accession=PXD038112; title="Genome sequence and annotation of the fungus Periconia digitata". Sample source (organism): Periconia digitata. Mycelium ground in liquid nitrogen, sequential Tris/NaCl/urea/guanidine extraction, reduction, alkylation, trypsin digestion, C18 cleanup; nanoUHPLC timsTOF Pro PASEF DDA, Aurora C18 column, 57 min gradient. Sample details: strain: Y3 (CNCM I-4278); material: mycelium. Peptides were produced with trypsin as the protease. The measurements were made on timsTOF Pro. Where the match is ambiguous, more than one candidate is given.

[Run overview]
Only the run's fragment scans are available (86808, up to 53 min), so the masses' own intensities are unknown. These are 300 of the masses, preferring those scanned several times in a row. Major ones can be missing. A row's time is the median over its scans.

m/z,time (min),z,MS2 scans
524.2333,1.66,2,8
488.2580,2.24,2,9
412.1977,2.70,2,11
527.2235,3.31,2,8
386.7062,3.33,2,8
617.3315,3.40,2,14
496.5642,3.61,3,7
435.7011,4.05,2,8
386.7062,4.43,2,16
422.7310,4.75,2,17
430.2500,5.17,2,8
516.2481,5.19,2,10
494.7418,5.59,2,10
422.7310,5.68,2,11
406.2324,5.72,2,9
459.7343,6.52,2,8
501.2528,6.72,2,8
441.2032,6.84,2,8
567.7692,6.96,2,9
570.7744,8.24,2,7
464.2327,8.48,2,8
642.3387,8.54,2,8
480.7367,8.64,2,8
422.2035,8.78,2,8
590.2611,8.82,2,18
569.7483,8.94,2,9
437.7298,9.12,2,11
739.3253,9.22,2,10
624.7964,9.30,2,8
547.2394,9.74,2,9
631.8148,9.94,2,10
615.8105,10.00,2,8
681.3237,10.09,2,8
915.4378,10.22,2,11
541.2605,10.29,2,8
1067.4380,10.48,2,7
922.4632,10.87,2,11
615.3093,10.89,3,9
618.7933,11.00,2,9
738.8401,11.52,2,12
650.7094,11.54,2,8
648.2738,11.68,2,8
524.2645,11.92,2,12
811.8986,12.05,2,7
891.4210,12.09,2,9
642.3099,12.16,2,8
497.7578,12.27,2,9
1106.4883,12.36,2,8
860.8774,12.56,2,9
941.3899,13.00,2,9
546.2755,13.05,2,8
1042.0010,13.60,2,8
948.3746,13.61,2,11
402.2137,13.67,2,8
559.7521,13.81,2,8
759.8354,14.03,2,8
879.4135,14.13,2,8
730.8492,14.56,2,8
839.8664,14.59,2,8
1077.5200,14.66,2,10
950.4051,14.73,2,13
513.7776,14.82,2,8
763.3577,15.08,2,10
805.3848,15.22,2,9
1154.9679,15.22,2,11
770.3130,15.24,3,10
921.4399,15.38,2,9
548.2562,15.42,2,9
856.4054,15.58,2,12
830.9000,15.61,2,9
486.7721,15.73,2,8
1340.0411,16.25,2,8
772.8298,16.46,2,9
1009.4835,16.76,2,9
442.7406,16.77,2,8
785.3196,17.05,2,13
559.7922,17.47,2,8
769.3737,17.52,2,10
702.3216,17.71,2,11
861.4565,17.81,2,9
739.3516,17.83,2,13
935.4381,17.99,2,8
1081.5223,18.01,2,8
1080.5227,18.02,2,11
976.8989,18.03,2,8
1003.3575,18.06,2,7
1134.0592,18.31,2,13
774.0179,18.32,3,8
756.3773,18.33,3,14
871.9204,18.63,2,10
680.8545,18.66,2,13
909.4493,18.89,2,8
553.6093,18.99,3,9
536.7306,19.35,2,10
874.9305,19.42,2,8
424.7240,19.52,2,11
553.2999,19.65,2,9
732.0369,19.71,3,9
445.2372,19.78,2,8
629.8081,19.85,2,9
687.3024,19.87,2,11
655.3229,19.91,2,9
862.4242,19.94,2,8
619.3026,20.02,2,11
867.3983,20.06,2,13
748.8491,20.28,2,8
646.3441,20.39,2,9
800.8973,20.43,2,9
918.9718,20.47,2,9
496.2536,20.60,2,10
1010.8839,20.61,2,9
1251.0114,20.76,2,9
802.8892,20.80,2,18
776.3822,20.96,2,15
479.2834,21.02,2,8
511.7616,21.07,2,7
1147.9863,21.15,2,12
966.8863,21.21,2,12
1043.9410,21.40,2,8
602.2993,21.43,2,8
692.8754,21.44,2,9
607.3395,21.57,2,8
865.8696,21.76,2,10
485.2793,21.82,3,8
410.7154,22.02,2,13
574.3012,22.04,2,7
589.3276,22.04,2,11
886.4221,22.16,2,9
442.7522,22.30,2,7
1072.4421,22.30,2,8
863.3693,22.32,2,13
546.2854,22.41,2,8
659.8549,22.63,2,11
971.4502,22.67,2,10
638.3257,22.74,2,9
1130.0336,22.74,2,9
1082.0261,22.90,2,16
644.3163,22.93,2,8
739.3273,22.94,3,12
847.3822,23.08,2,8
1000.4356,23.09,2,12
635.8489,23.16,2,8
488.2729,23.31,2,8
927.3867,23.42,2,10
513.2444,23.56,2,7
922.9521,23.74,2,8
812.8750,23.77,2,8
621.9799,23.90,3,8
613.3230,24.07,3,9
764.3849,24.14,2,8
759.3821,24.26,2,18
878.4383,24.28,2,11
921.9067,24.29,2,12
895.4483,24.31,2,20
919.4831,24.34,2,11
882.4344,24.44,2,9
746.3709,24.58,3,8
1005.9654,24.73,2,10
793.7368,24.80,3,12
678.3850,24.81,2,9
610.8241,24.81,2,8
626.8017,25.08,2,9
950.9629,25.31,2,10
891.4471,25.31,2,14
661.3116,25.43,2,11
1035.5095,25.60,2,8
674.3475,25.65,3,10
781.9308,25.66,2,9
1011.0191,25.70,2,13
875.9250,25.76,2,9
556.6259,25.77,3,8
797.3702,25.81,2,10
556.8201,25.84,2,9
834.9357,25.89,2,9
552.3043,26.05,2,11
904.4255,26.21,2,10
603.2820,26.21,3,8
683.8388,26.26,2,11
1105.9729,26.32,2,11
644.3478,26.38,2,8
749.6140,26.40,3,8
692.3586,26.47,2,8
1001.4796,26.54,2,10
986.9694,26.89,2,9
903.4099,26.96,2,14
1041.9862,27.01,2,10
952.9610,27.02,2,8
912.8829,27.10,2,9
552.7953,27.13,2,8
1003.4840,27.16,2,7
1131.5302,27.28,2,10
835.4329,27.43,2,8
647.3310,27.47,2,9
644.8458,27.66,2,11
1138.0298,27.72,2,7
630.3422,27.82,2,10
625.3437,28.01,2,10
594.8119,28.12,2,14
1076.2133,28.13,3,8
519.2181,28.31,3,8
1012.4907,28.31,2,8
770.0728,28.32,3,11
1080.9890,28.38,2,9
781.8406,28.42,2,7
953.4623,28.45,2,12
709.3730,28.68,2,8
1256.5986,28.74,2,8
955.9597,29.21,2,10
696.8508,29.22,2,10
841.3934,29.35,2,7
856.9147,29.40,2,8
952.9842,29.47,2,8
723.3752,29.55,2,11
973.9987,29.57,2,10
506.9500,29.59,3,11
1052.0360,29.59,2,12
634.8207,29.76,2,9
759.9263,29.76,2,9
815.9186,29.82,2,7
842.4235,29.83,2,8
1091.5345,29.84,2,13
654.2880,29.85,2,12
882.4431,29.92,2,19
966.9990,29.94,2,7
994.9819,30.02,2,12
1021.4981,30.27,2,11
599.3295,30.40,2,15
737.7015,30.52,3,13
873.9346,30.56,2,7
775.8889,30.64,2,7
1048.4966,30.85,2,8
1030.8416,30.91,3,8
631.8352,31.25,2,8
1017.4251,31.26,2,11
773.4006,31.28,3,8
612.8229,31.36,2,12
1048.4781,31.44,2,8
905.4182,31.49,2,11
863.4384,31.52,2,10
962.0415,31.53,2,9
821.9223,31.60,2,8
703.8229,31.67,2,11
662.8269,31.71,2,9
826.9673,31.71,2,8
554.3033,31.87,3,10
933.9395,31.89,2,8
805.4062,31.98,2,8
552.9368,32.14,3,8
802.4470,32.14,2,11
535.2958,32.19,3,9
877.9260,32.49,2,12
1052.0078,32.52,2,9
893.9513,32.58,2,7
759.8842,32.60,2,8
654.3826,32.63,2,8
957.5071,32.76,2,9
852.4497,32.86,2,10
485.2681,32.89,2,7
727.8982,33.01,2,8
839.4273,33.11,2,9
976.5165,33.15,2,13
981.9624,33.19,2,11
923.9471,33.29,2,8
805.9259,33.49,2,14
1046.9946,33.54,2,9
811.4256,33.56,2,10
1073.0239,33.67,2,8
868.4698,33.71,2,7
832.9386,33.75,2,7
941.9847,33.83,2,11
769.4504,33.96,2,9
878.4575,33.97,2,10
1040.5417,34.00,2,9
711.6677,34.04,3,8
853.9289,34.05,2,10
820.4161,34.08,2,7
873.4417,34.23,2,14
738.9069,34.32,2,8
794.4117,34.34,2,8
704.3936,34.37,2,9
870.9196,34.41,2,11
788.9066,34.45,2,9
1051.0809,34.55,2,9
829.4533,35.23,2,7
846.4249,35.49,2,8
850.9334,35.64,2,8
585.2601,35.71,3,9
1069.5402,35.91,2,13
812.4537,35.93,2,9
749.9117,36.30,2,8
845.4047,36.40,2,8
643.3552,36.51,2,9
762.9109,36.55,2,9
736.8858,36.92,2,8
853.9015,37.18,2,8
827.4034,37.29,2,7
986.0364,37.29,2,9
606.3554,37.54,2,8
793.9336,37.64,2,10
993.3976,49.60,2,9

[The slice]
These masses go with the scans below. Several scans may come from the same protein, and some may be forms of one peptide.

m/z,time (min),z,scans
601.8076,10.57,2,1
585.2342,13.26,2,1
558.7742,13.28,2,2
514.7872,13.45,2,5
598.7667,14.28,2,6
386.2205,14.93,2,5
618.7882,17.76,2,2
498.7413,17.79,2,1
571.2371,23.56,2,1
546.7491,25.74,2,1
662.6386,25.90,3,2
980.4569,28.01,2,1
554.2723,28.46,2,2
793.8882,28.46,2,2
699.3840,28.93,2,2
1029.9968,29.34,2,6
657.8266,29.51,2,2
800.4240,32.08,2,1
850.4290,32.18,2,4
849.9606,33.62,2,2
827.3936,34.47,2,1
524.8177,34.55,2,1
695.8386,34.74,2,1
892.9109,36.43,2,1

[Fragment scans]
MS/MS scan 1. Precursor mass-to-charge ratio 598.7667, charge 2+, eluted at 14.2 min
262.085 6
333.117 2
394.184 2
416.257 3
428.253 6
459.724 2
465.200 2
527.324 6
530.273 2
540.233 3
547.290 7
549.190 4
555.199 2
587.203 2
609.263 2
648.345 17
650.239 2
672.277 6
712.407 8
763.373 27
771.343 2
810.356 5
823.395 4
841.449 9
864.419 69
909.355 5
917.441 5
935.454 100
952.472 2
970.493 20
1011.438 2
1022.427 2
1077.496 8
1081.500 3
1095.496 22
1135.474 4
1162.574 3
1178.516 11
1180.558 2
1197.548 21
Fragment annotation: 416.26 y3 +QIR; 547.29 y4 +M; 648.35 y5 +T; 763.37 y6 +D; 864.42 y7 +T; 935.45 y8 +A; 1095.50 y9 +C[Carbamidomethyl]; 262.09 b2 +TC[Carbamidomethyl]; 333.12 b3 +A; 549.19 b5 +TD; 650.24 b6 +T; 909.36 b8 +MQ; 1022.43 b9 +I; 530.27 y4-NH3; 917.44 y8-H2O; 459.72 y8-NH3 2+; 1077.50 y9-H2O
Best candidate: TC[Carbamidomethyl]ATDTMQIR, probability 0.99

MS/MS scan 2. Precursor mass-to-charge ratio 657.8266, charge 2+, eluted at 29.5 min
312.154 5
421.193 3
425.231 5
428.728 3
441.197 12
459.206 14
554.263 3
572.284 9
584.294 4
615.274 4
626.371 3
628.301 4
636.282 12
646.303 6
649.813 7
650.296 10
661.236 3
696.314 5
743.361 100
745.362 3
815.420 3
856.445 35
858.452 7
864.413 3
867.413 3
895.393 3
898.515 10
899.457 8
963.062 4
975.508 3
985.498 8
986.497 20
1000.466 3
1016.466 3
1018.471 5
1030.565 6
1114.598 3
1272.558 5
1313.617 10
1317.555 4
Fragment annotation: 646.30 y5; 743.36 y6 +P; 856.45 y7 +L; 428.73 y7 2+; 985.50 y8 +E; 459.21 b4; 572.28 b5 +L; 628.30 y5-H2O; 584.29 y10-H2O 2+; 312.15 b3-H2O; 441.20 b4-H2O
Best candidate: ESLELPLDDQR, probability 0.85

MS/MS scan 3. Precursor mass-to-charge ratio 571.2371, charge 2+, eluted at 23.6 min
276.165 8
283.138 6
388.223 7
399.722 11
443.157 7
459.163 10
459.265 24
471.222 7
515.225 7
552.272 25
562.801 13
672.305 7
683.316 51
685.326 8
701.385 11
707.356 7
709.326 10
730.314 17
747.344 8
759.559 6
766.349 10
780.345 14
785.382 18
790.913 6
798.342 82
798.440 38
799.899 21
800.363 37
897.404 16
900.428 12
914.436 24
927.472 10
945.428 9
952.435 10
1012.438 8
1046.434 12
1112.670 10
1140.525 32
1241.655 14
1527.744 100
Fragment annotation: 276.17 y2 +TR; 552.27 y4 +FE; 683.32 y5 +M; 798.34 y6 +D; 897.40 y7 +V; 1012.44 y8 +D; 459.16 b4; 780.35 y6-H2O
Best candidate: EDVDMFETR, probability 0.99

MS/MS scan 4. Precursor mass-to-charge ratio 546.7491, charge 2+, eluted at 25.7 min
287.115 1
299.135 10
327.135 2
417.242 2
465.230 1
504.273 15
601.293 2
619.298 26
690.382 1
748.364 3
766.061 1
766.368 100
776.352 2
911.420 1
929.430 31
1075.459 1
Fragment annotation: 417.24 y3 +IER; 504.27 y4 +S; 619.30 y5 +D; 766.37 y6 +F; 929.43 y7 +Y; 327.14 b2 +YY; 601.29 y5-H2O; 748.36 y6-H2O; 911.42 y7-H2O; 299.14 a2
Best candidate: YYFDSIER, probability 0.99

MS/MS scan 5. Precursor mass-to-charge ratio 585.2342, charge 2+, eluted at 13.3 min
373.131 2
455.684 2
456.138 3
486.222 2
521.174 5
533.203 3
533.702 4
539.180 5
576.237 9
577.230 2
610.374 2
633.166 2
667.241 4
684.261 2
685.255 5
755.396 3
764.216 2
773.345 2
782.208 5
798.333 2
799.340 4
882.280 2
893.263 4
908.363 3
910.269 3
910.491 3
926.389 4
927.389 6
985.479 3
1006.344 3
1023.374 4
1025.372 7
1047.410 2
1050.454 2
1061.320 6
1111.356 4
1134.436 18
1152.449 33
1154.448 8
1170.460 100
Fragment annotation: 684.26 y5; 926.39 y7 +EI; 373.13 b3 +NEE; 486.22 b4 +I; 782.21 b6 +E[Cation:Fe]N; 910.27 b7 +Q; 1023.37 b8 +L; 667.24 y5-NH3; 908.36 y7-H2O; 764.22 b6-H2O; 893.26 b7-NH3; 1006.34 b8-NH3; 882.28 a7; 576.24 parent-H2O 2+
Best candidate: NEEIENQLK and an iron(III) ion in place of three protons (+52.911 Da), position not fixed by the fragments, probability 0.40

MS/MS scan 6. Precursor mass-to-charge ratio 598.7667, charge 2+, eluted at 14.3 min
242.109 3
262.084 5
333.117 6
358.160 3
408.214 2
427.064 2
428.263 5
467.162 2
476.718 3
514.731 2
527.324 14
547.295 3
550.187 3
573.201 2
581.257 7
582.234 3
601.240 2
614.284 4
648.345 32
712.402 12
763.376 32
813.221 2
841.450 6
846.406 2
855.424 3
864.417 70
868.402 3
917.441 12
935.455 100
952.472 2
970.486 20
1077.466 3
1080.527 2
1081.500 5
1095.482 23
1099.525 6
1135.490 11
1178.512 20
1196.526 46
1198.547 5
Same precursor as scan 1 and at about the same time. Recurring here: that scan's b2, b3, y4, y5, y6, y7, y8 and y9.
Fragment annotation: 547.30 y4; 648.35 y5 +T; 763.38 y6 +D; 864.42 y7 +T; 935.46 y8 +A; 1095.48 y9 +C[Carbamidomethyl]; 262.08 b2 +TC[Carbamidomethyl]; 333.12 b3 +A; 846.41 y7-H2O; 917.44 y8-H2O; 1077.47 y9-H2O; 1196.53 parent
Best candidate: TC[Carbamidomethyl]ATDTMQIR, probability 0.99

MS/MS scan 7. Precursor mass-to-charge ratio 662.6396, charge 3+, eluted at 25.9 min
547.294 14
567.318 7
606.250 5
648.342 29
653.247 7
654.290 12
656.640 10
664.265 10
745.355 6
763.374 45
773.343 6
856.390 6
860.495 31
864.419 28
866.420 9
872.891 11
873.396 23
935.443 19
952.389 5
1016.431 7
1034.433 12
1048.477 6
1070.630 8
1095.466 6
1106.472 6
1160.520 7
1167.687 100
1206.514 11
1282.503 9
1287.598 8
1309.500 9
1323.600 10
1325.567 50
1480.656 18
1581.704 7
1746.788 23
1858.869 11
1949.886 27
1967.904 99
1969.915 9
Compared with scan 1, this peptide measures about 789.38 Da heavier. Shared peaks include that scan's y4, y5, y6, y7 and y8.
Fragment annotation: 547.29 y4; 648.34 y5 +T; 763.37 y6 +D; 864.42 y7 +T; 935.44 y8 +A; 1095.47 y9 +C[Carbamidomethyl]; 1480.66 y12 +HFT; 1581.70 y13 +T; 872.89 y14 2+ +Y; 745.36 y6-H2O; 1325.57 y11-H2O; 773.34 b6-NH3; 1034.43 b8-NH3; 1206.51 b10-NH3; 656.64 parent-H2O 3+; 873.40 y14 2+ 13C
Best candidate: QIYTHFTC[Carbamidomethyl]ATDTMQIR, probability 0.99

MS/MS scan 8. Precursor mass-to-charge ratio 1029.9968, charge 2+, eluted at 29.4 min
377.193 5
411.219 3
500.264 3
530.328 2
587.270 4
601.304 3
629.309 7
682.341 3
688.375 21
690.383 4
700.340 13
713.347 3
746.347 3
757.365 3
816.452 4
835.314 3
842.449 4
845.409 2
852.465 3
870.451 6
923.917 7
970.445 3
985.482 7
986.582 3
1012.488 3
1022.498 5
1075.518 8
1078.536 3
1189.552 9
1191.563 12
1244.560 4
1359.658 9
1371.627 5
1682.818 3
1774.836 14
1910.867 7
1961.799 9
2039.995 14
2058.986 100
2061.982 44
Fragment annotation: 377.19 y3 +AMR; 688.38 y6 +PTI; 816.45 y7 +Q; 1189.55 y10 +DEE; 1359.66 y12 +GL; 923.92 y17 2+; 500.26 b5; 629.31 b6 +E; 700.34 b7 +A; 757.37 b8 +G; 870.45 b9 +L; 985.48 b10 +D; 1371.63 b13 +EEQ; 1682.82 b16 +PTI; 411.22 b4-H2O; 682.34 b7-H2O; 2058.99 parent
Best candidate: VISEAEAGLDEEQPTIAMR, probability 0.99

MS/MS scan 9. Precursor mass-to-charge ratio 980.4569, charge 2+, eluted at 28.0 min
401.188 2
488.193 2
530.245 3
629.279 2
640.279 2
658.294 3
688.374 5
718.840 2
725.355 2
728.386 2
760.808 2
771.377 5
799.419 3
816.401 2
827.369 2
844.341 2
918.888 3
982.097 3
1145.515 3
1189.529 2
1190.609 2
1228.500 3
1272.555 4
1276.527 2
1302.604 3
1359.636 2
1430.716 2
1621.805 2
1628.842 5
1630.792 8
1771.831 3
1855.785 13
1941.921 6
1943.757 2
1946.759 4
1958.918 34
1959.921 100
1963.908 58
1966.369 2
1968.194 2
Against scan 8, this peptide measures about 99.08 Da lighter. Shared peaks include that scan's y6, y10 and y12. Shifted by that mass: scan 8's b8 to 658.29 (b7 here), b9 to 771.38 (b8 here), b13 to 1272.56 (b12 here).
Fragment annotation: 688.37 y6; 1189.53 y10; 1302.60 y11 +L; 1359.64 y12 +G; 1430.72 y13 +A; 1630.79 y15 +AE; 530.25 b5; 658.29 b7 +AG; 771.38 b8 +L; 1272.56 b12; 799.42 y7-NH3; 640.28 b7-H2O; 1959.92 parent
Best candidate: ISEAEAGLDEEQPTIAMR, probability 0.80

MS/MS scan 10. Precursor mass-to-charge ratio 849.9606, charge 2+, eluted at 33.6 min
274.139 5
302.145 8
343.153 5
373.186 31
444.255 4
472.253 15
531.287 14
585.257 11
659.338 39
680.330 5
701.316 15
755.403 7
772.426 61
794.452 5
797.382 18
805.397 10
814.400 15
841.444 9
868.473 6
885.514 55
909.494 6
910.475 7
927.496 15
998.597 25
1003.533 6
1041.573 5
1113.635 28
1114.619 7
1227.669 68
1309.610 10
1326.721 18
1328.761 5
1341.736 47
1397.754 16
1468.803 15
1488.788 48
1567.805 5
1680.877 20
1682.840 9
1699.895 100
Fragment annotation: 531.29 y4; 659.34 y5 +Q; 772.43 y6 +I; 885.51 y7 +I; 998.60 y8 +I; 1113.64 y9 +D; 1227.67 y10 +N; 1326.72 y11 +V; 1397.75 y12 +A; 1468.80 y13 +A; 373.19 b4; 472.25 b5 +V; 701.32 b7 +ND; 814.40 b8 +I; 927.50 b9 +I; 755.40 y6-NH3; 868.47 y7-NH3; 797.38 b8-NH3; 909.49 b9-H2O; 910.48 b9-NH3; 841.44 parent-NH3 2+
Best candidate: VMAAVNDIIIQENLR, probability 0.99

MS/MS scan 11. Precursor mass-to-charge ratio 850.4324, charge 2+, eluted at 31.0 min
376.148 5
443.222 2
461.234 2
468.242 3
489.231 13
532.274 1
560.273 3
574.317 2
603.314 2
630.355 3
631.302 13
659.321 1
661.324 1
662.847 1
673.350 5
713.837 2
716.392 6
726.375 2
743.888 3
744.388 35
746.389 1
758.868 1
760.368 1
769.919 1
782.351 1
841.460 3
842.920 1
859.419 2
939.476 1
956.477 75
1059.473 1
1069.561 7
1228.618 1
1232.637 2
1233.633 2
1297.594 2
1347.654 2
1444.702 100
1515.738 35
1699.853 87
Fragment annotation: 630.36 y5; 859.42 y7 +ND; 956.48 y8 +P; 1069.56 y9 +I; 1232.64 y10 +Y; 1347.65 y11 +D; 1444.70 y12 +P; 1515.74 y13 +A; 468.24 b5; 631.30 b6 +Y; 744.39 b7 +I; 841.46 b8 +P; 726.38 b7-H2O; 603.31 a6; 716.39 a7; 1699.85 parent; 376.15 internal PDY; 489.23 internal PDYI; 1233.63 y10 13C
Best candidate: IAAPDYIPNDQDVLR, probability 0.99

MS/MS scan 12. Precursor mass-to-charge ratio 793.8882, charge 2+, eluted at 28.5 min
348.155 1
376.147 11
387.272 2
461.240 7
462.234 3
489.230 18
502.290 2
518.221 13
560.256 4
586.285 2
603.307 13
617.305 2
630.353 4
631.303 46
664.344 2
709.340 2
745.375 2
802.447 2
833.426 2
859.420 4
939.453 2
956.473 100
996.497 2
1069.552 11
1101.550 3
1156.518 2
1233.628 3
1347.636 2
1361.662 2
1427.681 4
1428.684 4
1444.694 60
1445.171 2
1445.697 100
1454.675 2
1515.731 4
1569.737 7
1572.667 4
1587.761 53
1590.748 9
Relative to scan 11, the neutral mass is about 113.09 Da lighter. Shared peaks include that scan's y5, y7, y8, y9, y11, y12 and y13. Shifted by that mass: scan 11's b6 to 518.22 (b5 here), b7 to 631.30 (b6 here).
Fragment annotation: 387.27 y3 +VLR; 502.29 y4 +D; 630.35 y5 +Q; 745.38 y6 +D; 859.42 y7 +N; 956.47 y8 +P; 1069.55 y9 +I; 1347.64 y11 +DY; 1444.69 y12 +P; 1515.73 y13 +A; 518.22 b5; 631.30 b6 +I; 939.45 y8-NH3; 1427.68 y12-NH3; 603.31 a6; 376.15 internal PDY; 489.23 internal PDYI; 586.29 internal PDYIP; 1428.68 y12-NH3 13C; 1445.70 y12 13C
Best candidate: AAPDYIPNDQDVLR, probability 0.99

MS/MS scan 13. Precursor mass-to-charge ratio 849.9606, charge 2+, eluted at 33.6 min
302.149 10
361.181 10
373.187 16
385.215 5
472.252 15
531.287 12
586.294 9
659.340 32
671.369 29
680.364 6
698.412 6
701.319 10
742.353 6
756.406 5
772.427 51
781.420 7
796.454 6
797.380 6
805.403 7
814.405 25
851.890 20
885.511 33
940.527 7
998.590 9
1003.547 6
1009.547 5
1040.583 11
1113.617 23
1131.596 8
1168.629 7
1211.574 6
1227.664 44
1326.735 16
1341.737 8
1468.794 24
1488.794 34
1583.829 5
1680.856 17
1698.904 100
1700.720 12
The same precursor as scan 10 and at about the same time. The peaks in common include scan 10's y5, y6, y7, y8, y9, y10, y11 and y13.
Fragment annotation: 531.29 y4; 659.34 y5 +Q; 772.43 y6 +I; 885.51 y7 +I; 998.59 y8 +I; 1113.62 y9 +D; 1227.66 y10 +N; 1326.74 y11 +V; 1468.79 y13 +AA; 302.15 b3 +VMA; 373.19 b4 +A; 472.25 b5 +V; 586.29 b6 +N; 701.32 b7 +D; 814.41 b8 +I; 1040.58 b10 +II; 1168.63 b11 +Q; 385.22 y3-NH3; 797.38 b8-NH3; 1698.90 parent
Best candidate: VMAAVNDIIIQENLR, probability 0.99

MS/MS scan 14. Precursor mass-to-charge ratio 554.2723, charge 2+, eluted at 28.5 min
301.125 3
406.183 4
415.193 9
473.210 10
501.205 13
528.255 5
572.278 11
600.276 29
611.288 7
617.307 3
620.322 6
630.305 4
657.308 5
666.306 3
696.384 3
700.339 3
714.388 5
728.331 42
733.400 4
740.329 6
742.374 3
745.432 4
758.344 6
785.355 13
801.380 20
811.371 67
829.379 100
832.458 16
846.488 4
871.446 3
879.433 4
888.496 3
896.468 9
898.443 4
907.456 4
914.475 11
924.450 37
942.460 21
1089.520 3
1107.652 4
Fragment annotation: 907.46 y7; 501.21 b4; 600.28 b5 +V; 728.33 b6 +Q; 829.38 b7 +T; 415.19 b7 2+; 942.46 b8 +I; 811.37 b7-H2O; 406.18 b7-H2O 2+; 924.45 b8-H2O; 473.21 a4; 572.28 a5; 700.34 a6; 801.38 a7; 301.13 internal YH; 528.26 internal YHVQ
Best candidate: AEYHVQTIF, probability 0.99

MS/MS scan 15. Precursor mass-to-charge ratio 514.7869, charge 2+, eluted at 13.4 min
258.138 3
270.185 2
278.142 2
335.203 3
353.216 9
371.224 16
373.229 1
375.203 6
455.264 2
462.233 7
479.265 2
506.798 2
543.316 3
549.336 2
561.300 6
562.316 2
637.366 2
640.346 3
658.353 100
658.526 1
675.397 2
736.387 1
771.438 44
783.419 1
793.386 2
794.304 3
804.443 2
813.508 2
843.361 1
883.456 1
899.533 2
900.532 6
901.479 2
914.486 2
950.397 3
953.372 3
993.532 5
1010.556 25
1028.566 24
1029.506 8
Fragment annotation: 375.20 y3 +PMK; 462.23 y4 +S; 561.30 y5 +V; 658.35 y6 +P; 771.44 y7 +L; 899.53 y8 +K; 258.14 b2 +EK; 371.22 b3 +L; 640.35 y6-H2O; 353.22 b3-H2O; 549.34 b5-H2O; 1028.57 parent
Best candidate: EKLPVSPMK, probability 0.99

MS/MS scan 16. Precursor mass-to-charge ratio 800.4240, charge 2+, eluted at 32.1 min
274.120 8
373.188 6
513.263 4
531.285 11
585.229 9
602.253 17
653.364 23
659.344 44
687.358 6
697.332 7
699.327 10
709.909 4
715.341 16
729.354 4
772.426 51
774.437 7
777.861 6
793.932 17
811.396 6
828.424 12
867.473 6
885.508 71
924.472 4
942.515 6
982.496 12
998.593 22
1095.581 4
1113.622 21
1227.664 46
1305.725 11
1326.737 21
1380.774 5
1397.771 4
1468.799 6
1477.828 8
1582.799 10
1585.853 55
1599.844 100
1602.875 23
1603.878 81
Relative to scan 10, this peptide measures about 99.07 Da lighter. Shared peaks include scan 10's y6, y7, y8, y9, y10, y11, y12 and y13. Shifted by that mass: scan 10's b4 to 274.12 (b3 here), b5 to 373.19 (b4 here), b7 to 602.25 (b6 here), b8 to 715.34 (b7 here), b9 to 828.42 (b8 here).
Fragment annotation: 531.29 y4; 659.34 y5 +Q; 772.43 y6 +I; 885.51 y7 +I; 998.59 y8 +I; 1113.62 y9 +D; 1227.66 y10 +N; 1326.74 y11 +V; 1397.77 y12 +A; 1468.80 y13 +A; 274.12 b3 +MAA; 373.19 b4 +V; 602.25 b6 +ND; 715.34 b7 +I; 828.42 b8 +I; 585.23 b6-NH3; 697.33 b7-H2O; 811.40 b8-NH3; 924.47 b9-NH3; 1599.84 parent
Best candidate: MAAVNDIIIQENLR, probability 0.99

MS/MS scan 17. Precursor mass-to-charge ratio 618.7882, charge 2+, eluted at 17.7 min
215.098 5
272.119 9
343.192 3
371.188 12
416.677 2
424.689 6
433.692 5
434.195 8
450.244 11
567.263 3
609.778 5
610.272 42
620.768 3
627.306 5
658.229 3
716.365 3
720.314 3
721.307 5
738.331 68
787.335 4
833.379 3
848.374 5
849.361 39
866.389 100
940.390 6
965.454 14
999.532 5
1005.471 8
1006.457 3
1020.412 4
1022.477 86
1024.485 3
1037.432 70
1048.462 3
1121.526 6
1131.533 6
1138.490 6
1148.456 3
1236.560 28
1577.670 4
Fragment annotation: 450.24 y3 +FQR; 610.27 y4 +C[Carbamidomethyl]; 738.33 y5 +Q; 866.39 y6 +Q; 965.45 y7 +V; 1022.48 y8 +G; 215.10 b2 +DV; 272.12 b3 +G; 371.19 b4 +V; 627.31 b6 +QQ; 787.34 b7 +C[Carbamidomethyl]; 721.31 y5-NH3; 849.36 y6-NH3; 609.78 parent-H2O 2+
Best candidate: DVGVQQC[Carbamidomethyl]FQR, probability 0.99

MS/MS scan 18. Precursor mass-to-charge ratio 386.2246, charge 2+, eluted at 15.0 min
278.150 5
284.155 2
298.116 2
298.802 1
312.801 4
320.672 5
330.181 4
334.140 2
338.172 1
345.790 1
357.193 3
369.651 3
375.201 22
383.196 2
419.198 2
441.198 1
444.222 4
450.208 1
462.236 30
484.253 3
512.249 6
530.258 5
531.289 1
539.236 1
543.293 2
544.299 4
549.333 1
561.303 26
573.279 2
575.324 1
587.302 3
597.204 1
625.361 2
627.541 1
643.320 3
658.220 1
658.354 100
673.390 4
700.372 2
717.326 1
Relative to scan 15, this peptide measures about 257.12 Da lighter. Shared peaks include that scan's y3, y4, y5 and y6.
Fragment annotation: 278.15 y2 +MK; 375.20 y3 +P; 462.24 y4 +S; 561.30 y5 +V; 658.35 y6 +P; 357.19 y3-H2O; 444.22 y4-H2O; 543.29 y5-H2O; 320.67 y6-H2O 2+; 512.25 internal PVSPM
Best candidate: LPVSPMK, probability 0.99

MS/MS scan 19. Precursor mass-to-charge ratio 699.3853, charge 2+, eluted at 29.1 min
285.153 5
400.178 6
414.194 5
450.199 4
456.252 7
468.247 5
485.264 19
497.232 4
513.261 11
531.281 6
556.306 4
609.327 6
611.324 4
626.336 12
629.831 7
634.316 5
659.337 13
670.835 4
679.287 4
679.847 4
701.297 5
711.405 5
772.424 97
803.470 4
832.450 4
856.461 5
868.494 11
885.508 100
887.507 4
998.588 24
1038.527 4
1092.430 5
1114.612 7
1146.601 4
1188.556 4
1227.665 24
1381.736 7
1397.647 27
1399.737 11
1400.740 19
Relative to scan 16, this peptide measures about 202.08 Da lighter. Shared peaks include scan 16's y4, y5, y6, y7, y8 and y10. Shifted by that mass: that scan's b6 to 400.18 (b4 here), b7 to 513.26 (b5 here), b8 to 626.34 (b6 here).
Fragment annotation: 531.28 y4; 659.34 y5 +Q; 772.42 y6 +I; 885.51 y7 +I; 998.59 y8 +I; 1227.67 y10 +ND; 285.15 b3 +AVN; 400.18 b4 +D; 513.26 b5 +I; 626.34 b6 +I; 485.26 a5
Best candidate: AVNDIIIQENLR, probability 0.99

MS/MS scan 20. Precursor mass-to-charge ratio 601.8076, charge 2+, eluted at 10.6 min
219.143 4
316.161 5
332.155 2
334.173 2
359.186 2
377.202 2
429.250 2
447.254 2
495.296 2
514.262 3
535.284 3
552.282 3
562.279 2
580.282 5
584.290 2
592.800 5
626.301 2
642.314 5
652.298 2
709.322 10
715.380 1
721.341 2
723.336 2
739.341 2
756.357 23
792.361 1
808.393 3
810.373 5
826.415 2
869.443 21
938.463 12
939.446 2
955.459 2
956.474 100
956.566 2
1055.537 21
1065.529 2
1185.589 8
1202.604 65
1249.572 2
Fragment annotation: 377.20 y3 +ETK; 514.26 y4 +H; 642.31 y5 +Q; 756.36 y6 +N; 869.44 y7 +L; 956.47 y8 +S; 1055.54 y9 +V; 334.17 b3 +FVS; 447.25 b4 +L; 826.42 b7 +NQH; 955.46 b8 +E; 359.19 y3-H2O; 739.34 y6-NH3; 938.46 y8-H2O; 939.45 y8-NH3; 316.16 b3-H2O; 429.25 b4-H2O; 808.39 b7-H2O; 592.80 parent-H2O 2+; 1202.60 parent
Best candidate: FVSLNQHETK, probability 0.99

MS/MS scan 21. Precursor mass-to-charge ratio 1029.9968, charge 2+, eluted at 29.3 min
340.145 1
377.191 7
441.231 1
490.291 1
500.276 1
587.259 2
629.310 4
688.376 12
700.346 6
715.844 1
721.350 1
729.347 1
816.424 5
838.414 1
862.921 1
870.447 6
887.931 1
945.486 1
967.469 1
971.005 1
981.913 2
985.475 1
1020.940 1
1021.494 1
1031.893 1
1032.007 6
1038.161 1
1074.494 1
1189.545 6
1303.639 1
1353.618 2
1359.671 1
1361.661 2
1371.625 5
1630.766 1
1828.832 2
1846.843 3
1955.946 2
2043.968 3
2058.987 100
The same precursor as scan 8 and at about the same time. Recurring here: that scan's b7, b9, b10, b13, y3, y6, y10 and y12.
Fragment annotation: 377.19 y3 +AMR; 688.38 y6 +PTI; 816.42 y7 +Q; 945.49 y8 +E; 1189.55 y10 +DE; 1359.67 y12 +GL; 715.84 y13 2+ +A; 1630.77 y15 +AE; 1846.84 y17 +SE; 500.28 b5; 629.31 b6 +E; 700.35 b7 +A; 870.45 b9 +GL; 985.48 b10 +D; 1371.63 b13 +EEQ; 1828.83 y17-H2O; 967.47 b10-H2O; 1353.62 b13-H2O; 1021.49 parent-NH3 2+; 2058.99 parent
Best candidate: VISEAEAGLDEEQPTIAMR, probability 0.99

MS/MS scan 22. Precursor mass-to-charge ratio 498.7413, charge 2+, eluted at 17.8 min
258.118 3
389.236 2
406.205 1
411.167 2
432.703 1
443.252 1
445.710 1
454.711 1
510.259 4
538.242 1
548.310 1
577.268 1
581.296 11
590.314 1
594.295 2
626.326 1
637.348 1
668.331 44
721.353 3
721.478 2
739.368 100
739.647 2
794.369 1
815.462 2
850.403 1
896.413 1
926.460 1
Fragment annotation: no ion series assigned
Best candidate: none found

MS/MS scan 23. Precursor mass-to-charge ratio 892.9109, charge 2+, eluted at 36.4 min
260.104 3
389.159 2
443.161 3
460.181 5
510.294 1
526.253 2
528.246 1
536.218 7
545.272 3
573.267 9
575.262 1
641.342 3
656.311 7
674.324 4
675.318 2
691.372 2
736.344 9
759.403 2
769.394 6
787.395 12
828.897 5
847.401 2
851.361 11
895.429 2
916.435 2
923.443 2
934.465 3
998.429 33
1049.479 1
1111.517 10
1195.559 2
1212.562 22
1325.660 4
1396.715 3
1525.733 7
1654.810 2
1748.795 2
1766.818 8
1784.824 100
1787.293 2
Fragment annotation: 536.22 y4; 736.34 y6 +SI; 851.36 y7 +D; 998.43 y8 +F; 1111.52 y9 +L; 1212.56 y10 +T; 1325.66 y11 +L; 1396.72 y12 +A; 1525.73 y13 +E; 260.10 b2 +MQ; 460.18 b4 +EA; 573.27 b5 +L; 674.32 b6 +T; 787.40 b7 +L; 934.47 b8 +F; 1049.48 b9 +D; 1195.56 y10-NH3; 443.16 b4-NH3; 656.31 b6-H2O; 769.39 b7-H2O; 545.27 a5; 759.40 a7; 1784.82 parent
Best candidate: MQEALTLFDSIC[Carbamidomethyl]NSR, probability 0.99

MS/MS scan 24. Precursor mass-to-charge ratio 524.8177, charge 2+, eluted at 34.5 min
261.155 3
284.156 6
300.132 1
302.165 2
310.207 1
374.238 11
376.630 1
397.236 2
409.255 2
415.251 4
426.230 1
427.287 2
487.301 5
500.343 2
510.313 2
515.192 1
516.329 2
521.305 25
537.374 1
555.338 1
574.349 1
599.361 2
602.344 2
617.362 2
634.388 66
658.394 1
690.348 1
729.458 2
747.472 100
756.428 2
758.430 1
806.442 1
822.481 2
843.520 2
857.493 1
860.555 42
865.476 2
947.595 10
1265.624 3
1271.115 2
Fragment annotation: 261.16 y2 +NK; 374.24 y3 +L; 521.31 y4 +F; 634.39 y5 +L; 747.47 y6 +I; 860.56 y7 +I; 947.60 y8 +S; 415.25 b4; 617.36 y5-NH3; 284.16 b3-H2O; 427.29 internal SIIL
Best candidate: TSIILFLNK, probability 0.99

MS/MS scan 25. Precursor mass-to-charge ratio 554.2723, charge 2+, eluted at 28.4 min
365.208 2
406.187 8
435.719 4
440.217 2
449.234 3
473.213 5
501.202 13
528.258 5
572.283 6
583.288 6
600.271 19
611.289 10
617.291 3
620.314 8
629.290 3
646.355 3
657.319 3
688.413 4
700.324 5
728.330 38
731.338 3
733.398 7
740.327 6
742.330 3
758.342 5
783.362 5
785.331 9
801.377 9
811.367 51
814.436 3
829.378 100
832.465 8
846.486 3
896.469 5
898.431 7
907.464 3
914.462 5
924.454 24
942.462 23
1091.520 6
The same precursor as scan 14 and at about the same time. Shared peaks include scan 14's b4, b5, b6, b7, b8 and y7.
Fragment annotation: 907.46 y7; 501.20 b4; 600.27 b5 +V; 728.33 b6 +Q; 829.38 b7 +T; 942.46 b8 +I; 811.37 b7-H2O; 406.19 b7-H2O 2+; 924.45 b8-H2O; 473.21 a4; 801.38 a7; 914.46 a8
Best candidate: AEYHVQTIF, probability 0.99

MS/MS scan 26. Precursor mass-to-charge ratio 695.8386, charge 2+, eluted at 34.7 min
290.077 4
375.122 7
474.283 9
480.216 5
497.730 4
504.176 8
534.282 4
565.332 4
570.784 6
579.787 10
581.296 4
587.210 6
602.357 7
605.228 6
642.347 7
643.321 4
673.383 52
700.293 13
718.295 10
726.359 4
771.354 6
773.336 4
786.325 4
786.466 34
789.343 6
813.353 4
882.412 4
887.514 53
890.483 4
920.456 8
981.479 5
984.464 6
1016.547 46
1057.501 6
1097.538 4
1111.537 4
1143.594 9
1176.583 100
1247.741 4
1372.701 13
Fragment annotation: 474.28 y4; 602.36 y5 +Q; 673.38 y6 +A; 786.47 y7 +I; 887.51 y8 +T; 1016.55 y9 +E; 1176.58 y10 +C[Carbamidomethyl]; 504.18 b4; 605.23 b5 +T; 718.30 b6 +I; 789.34 b7 +A; 579.79 y10-H2O 2+; 587.21 b5-H2O; 700.29 b6-H2O; 1111.54 b10-H2O; 290.08 internal C[Carbamidomethyl]E
Best candidate: DVC[Carbamidomethyl]ETIAQVIDK, probability 0.99

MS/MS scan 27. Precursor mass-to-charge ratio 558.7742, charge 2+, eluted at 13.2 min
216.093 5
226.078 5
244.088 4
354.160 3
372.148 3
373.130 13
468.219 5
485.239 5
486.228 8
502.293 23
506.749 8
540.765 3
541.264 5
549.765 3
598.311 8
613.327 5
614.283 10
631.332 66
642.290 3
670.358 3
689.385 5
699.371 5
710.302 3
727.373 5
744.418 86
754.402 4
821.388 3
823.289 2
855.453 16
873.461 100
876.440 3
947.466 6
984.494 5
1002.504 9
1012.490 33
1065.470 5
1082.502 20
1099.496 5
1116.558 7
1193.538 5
Fragment annotation: 502.29 y4; 631.33 y5 +E; 744.42 y6 +I; 873.46 y7 +E; 1002.50 y8 +E; 244.09 b2 +NE; 373.13 b3 +E; 613.33 y5-H2O; 855.45 y7-H2O; 984.49 y8-H2O; 226.08 b2-H2O; 216.09 a2; 549.77 parent-H2O 2+; 372.15 internal ENQ
Best candidate: NEEIENQLK, probability 0.99

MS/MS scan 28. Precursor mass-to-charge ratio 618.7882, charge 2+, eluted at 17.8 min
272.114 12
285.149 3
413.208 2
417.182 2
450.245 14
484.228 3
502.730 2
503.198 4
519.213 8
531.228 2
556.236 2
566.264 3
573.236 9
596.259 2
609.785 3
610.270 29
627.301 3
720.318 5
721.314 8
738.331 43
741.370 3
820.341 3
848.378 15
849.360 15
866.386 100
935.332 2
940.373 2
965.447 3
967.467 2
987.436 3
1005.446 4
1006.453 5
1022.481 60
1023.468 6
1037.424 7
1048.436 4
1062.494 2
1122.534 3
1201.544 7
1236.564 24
Same precursor as scan 17 and at about the same time. The peaks in common include that scan's b6, y3, y4, y5, y6, y7 and y8.
Fragment annotation: 450.25 y3 +FQR; 610.27 y4 +C[Carbamidomethyl]; 738.33 y5 +Q; 866.39 y6 +Q; 965.45 y7 +V; 1022.48 y8 +G; 627.30 b6; 721.31 y5-NH3; 849.36 y6-NH3; 1005.45 y8-NH3; 609.79 parent-H2O 2+; 1236.56 parent; 413.21 internal GVQQ; 1006.45 y8-NH3 13C
Best candidate: DVGVQQC[Carbamidomethyl]FQR, probability 0.99

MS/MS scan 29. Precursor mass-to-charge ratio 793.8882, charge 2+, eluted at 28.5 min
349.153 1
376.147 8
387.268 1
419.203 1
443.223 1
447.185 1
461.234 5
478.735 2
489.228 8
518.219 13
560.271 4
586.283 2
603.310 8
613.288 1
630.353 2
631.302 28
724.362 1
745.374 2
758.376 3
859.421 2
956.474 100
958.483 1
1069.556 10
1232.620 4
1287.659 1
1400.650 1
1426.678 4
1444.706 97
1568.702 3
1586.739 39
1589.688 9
Same precursor as scan 12 and at about the same time. Recurring here: scan 12's b6, y3, y5, y6, y7, y8, y9 and y12.
Fragment annotation: 387.27 y3 +VLR; 630.35 y5 +QD; 745.37 y6 +D; 859.42 y7 +N; 956.47 y8 +P; 478.74 y8 2+; 1069.56 y9 +I; 1232.62 y10 +Y; 1444.71 y12 +PD; 758.38 y13 2+ +A; 518.22 b5; 631.30 b6 +I; 1426.68 y12-H2O; 613.29 b6-H2O; 603.31 a6; 376.15 internal PDY; 447.19 internal APDY; 489.23 internal PDYI; 586.28 internal PDYIP
Best candidate: AAPDYIPNDQDVLR, probability 0.99

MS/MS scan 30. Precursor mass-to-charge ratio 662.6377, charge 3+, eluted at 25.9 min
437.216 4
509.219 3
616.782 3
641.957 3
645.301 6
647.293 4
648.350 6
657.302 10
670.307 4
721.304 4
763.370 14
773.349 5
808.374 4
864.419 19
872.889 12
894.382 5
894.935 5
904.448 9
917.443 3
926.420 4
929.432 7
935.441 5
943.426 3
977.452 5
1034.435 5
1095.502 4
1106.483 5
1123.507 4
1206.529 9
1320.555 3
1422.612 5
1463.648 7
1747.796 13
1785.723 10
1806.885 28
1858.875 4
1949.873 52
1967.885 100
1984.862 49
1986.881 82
The same precursor as scan 7 and at about the same time. Shared peaks include that scan's y5, y6, y7 and y14 2+.
Fragment annotation: 648.35 y5; 763.37 y6 +D; 864.42 y7 +T; 1095.50 y9 +C[Carbamidomethyl]A; 872.89 y14 2+; 929.43 y15 2+ +I; 917.44 y8-H2O; 1463.65 y12-NH3; 773.35 b6-NH3; 437.22 b7-H2O 2+; 1034.44 b8-NH3; 1206.53 b10-NH3; 1320.56 b11-H2O; 1422.61 b12-NH3
Best candidate: QIYTHFTC[Carbamidomethyl]ATDTMQIR, probability 0.90

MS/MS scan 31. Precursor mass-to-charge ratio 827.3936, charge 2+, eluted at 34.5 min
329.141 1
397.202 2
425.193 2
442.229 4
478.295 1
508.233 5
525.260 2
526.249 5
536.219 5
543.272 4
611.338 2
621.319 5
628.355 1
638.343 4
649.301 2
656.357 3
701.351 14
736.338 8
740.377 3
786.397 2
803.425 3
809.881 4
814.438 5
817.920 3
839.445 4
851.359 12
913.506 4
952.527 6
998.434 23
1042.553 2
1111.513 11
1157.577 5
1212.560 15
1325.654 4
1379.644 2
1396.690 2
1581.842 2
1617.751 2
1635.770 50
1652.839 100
Relative to scan 23, the neutral mass is about 131.03 Da lighter. The peaks in common include scan 23's y4, y6, y7, y8, y9, y10, y11 and y12. Moved by the same mass: scan 23's b4 to 329.14 (b3 here), b5 to 442.23 (b4 here), b7 to 656.36 (b6 here), b8 to 803.43 (b7 here).
Fragment annotation: 536.22 y4; 649.30 y5 +I; 736.34 y6 +S; 851.36 y7 +D; 998.43 y8 +F; 1111.51 y9 +L; 1212.56 y10 +T; 1325.65 y11 +L; 1396.69 y12 +A; 329.14 b3 +QEA; 442.23 b4 +L; 543.27 b5 +T; 656.36 b6 +L; 803.43 b7 +F; 1379.64 y12-NH3; 425.19 b4-NH3; 525.26 b5-H2O; 526.25 b5-NH3; 638.34 b6-H2O; 786.40 b7-NH3
Best candidate: QEALTLFDSIC[Carbamidomethyl]NSR, probability 0.99

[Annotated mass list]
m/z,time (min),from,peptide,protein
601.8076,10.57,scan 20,FVSLNQHETK,G protein alpha subunit AGA1 (A0A9W4URE7)
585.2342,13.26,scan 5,NEEIENQLK with an iron(III) ion in place of three protons (+52.911 Da) (unlocalised) (only a guess),"G protein alpha subunit AGA1 (A0A9W4URE7), if the peptide is right"
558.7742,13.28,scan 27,NEEIENQLK,G protein alpha subunit AGA1 (A0A9W4URE7)
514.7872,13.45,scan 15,EKLPVSPMK,G protein alpha subunit AGA1 (A0A9W4URE7)
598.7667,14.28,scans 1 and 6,TC[Carbamidomethyl]ATDTMQIR,G protein alpha subunit AGA1 (A0A9W4URE7)
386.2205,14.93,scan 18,LPVSPMK,G protein alpha subunit AGA1 (A0A9W4URE7)
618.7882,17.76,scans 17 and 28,DVGVQQC[Carbamidomethyl]FQR,G protein alpha subunit AGA1 (A0A9W4URE7)
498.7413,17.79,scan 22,unknown,-
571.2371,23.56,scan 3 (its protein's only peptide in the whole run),EDVDMFETR,Uncharacterized protein (A0A9W4XYT9) (rests on one peptide)
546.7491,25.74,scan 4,YYFDSIER,G protein alpha subunit AGA1 (A0A9W4URE7)
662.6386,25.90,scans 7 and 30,QIYTHFTC[Carbamidomethyl]ATDTMQIR,G protein alpha subunit AGA1 (A0A9W4URE7)
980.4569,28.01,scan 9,ISEAEAGLDEEQPTIAMR (uncertain),"Phosphoinositide phospholipase C (A0A9W4UTS9), if the peptide is right"
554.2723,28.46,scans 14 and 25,AEYHVQTIF,G protein alpha subunit AGA1 (A0A9W4URE7)
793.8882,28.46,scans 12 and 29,AAPDYIPNDQDVLR,G protein alpha subunit AGA1 (A0A9W4URE7)
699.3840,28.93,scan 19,AVNDIIIQENLR,G protein alpha subunit AGA1 (A0A9W4URE7)
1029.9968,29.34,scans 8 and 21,VISEAEAGLDEEQPTIAMR,Phosphoinositide phospholipase C (A0A9W4UTS9)
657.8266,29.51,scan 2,ESLELPLDDQR,G protein alpha subunit AGA1 (A0A9W4URE7)
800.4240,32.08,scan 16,MAAVNDIIIQENLR,G protein alpha subunit AGA1 (A0A9W4URE7)
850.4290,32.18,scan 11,IAAPDYIPNDQDVLR,G protein alpha subunit AGA1 (A0A9W4URE7)
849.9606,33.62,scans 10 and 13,VMAAVNDIIIQENLR,G protein alpha subunit AGA1 (A0A9W4URE7)
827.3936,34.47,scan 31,QEALTLFDSIC[Carbamidomethyl]NSR,G protein alpha subunit AGA1 (A0A9W4URE7)
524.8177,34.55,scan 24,TSIILFLNK,G protein alpha subunit AGA1 (A0A9W4URE7)
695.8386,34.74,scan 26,DVC[Carbamidomethyl]ETIAQVIDK,Phosphoinositide phospholipase C (A0A9W4UTS9)
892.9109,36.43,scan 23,MQEALTLFDSIC[Carbamidomethyl]NSR,G protein alpha subunit AGA1 (A0A9W4URE7)

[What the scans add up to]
- Scans 1, 2, 4, 6, 7, 10, 11, 12, 13, 14, 15, 16, 17, 18, 19, 20, 23, 24, 25, 27, 28, 29, 30 and 31: 18 peptides of G protein alpha subunit AGA1 (PDIGIT_LOCUS14139, A0A9W4URE7). These scans cover residues 16-24, 89-108, 133-142, 154-176, 243-257, 262-270, 276-284, 307-332 and 334-348 of its 353 residues. Scan 5 may belong here too.
- Scans 8, 21 and 26: 2 peptides of Phosphoinositide phospholipase C (PDIGIT_LOCUS14210, A0A9W4UTS9). These scans cover residues 66-84 and 173-184 of its 383 residues. Scan 9 may belong here too.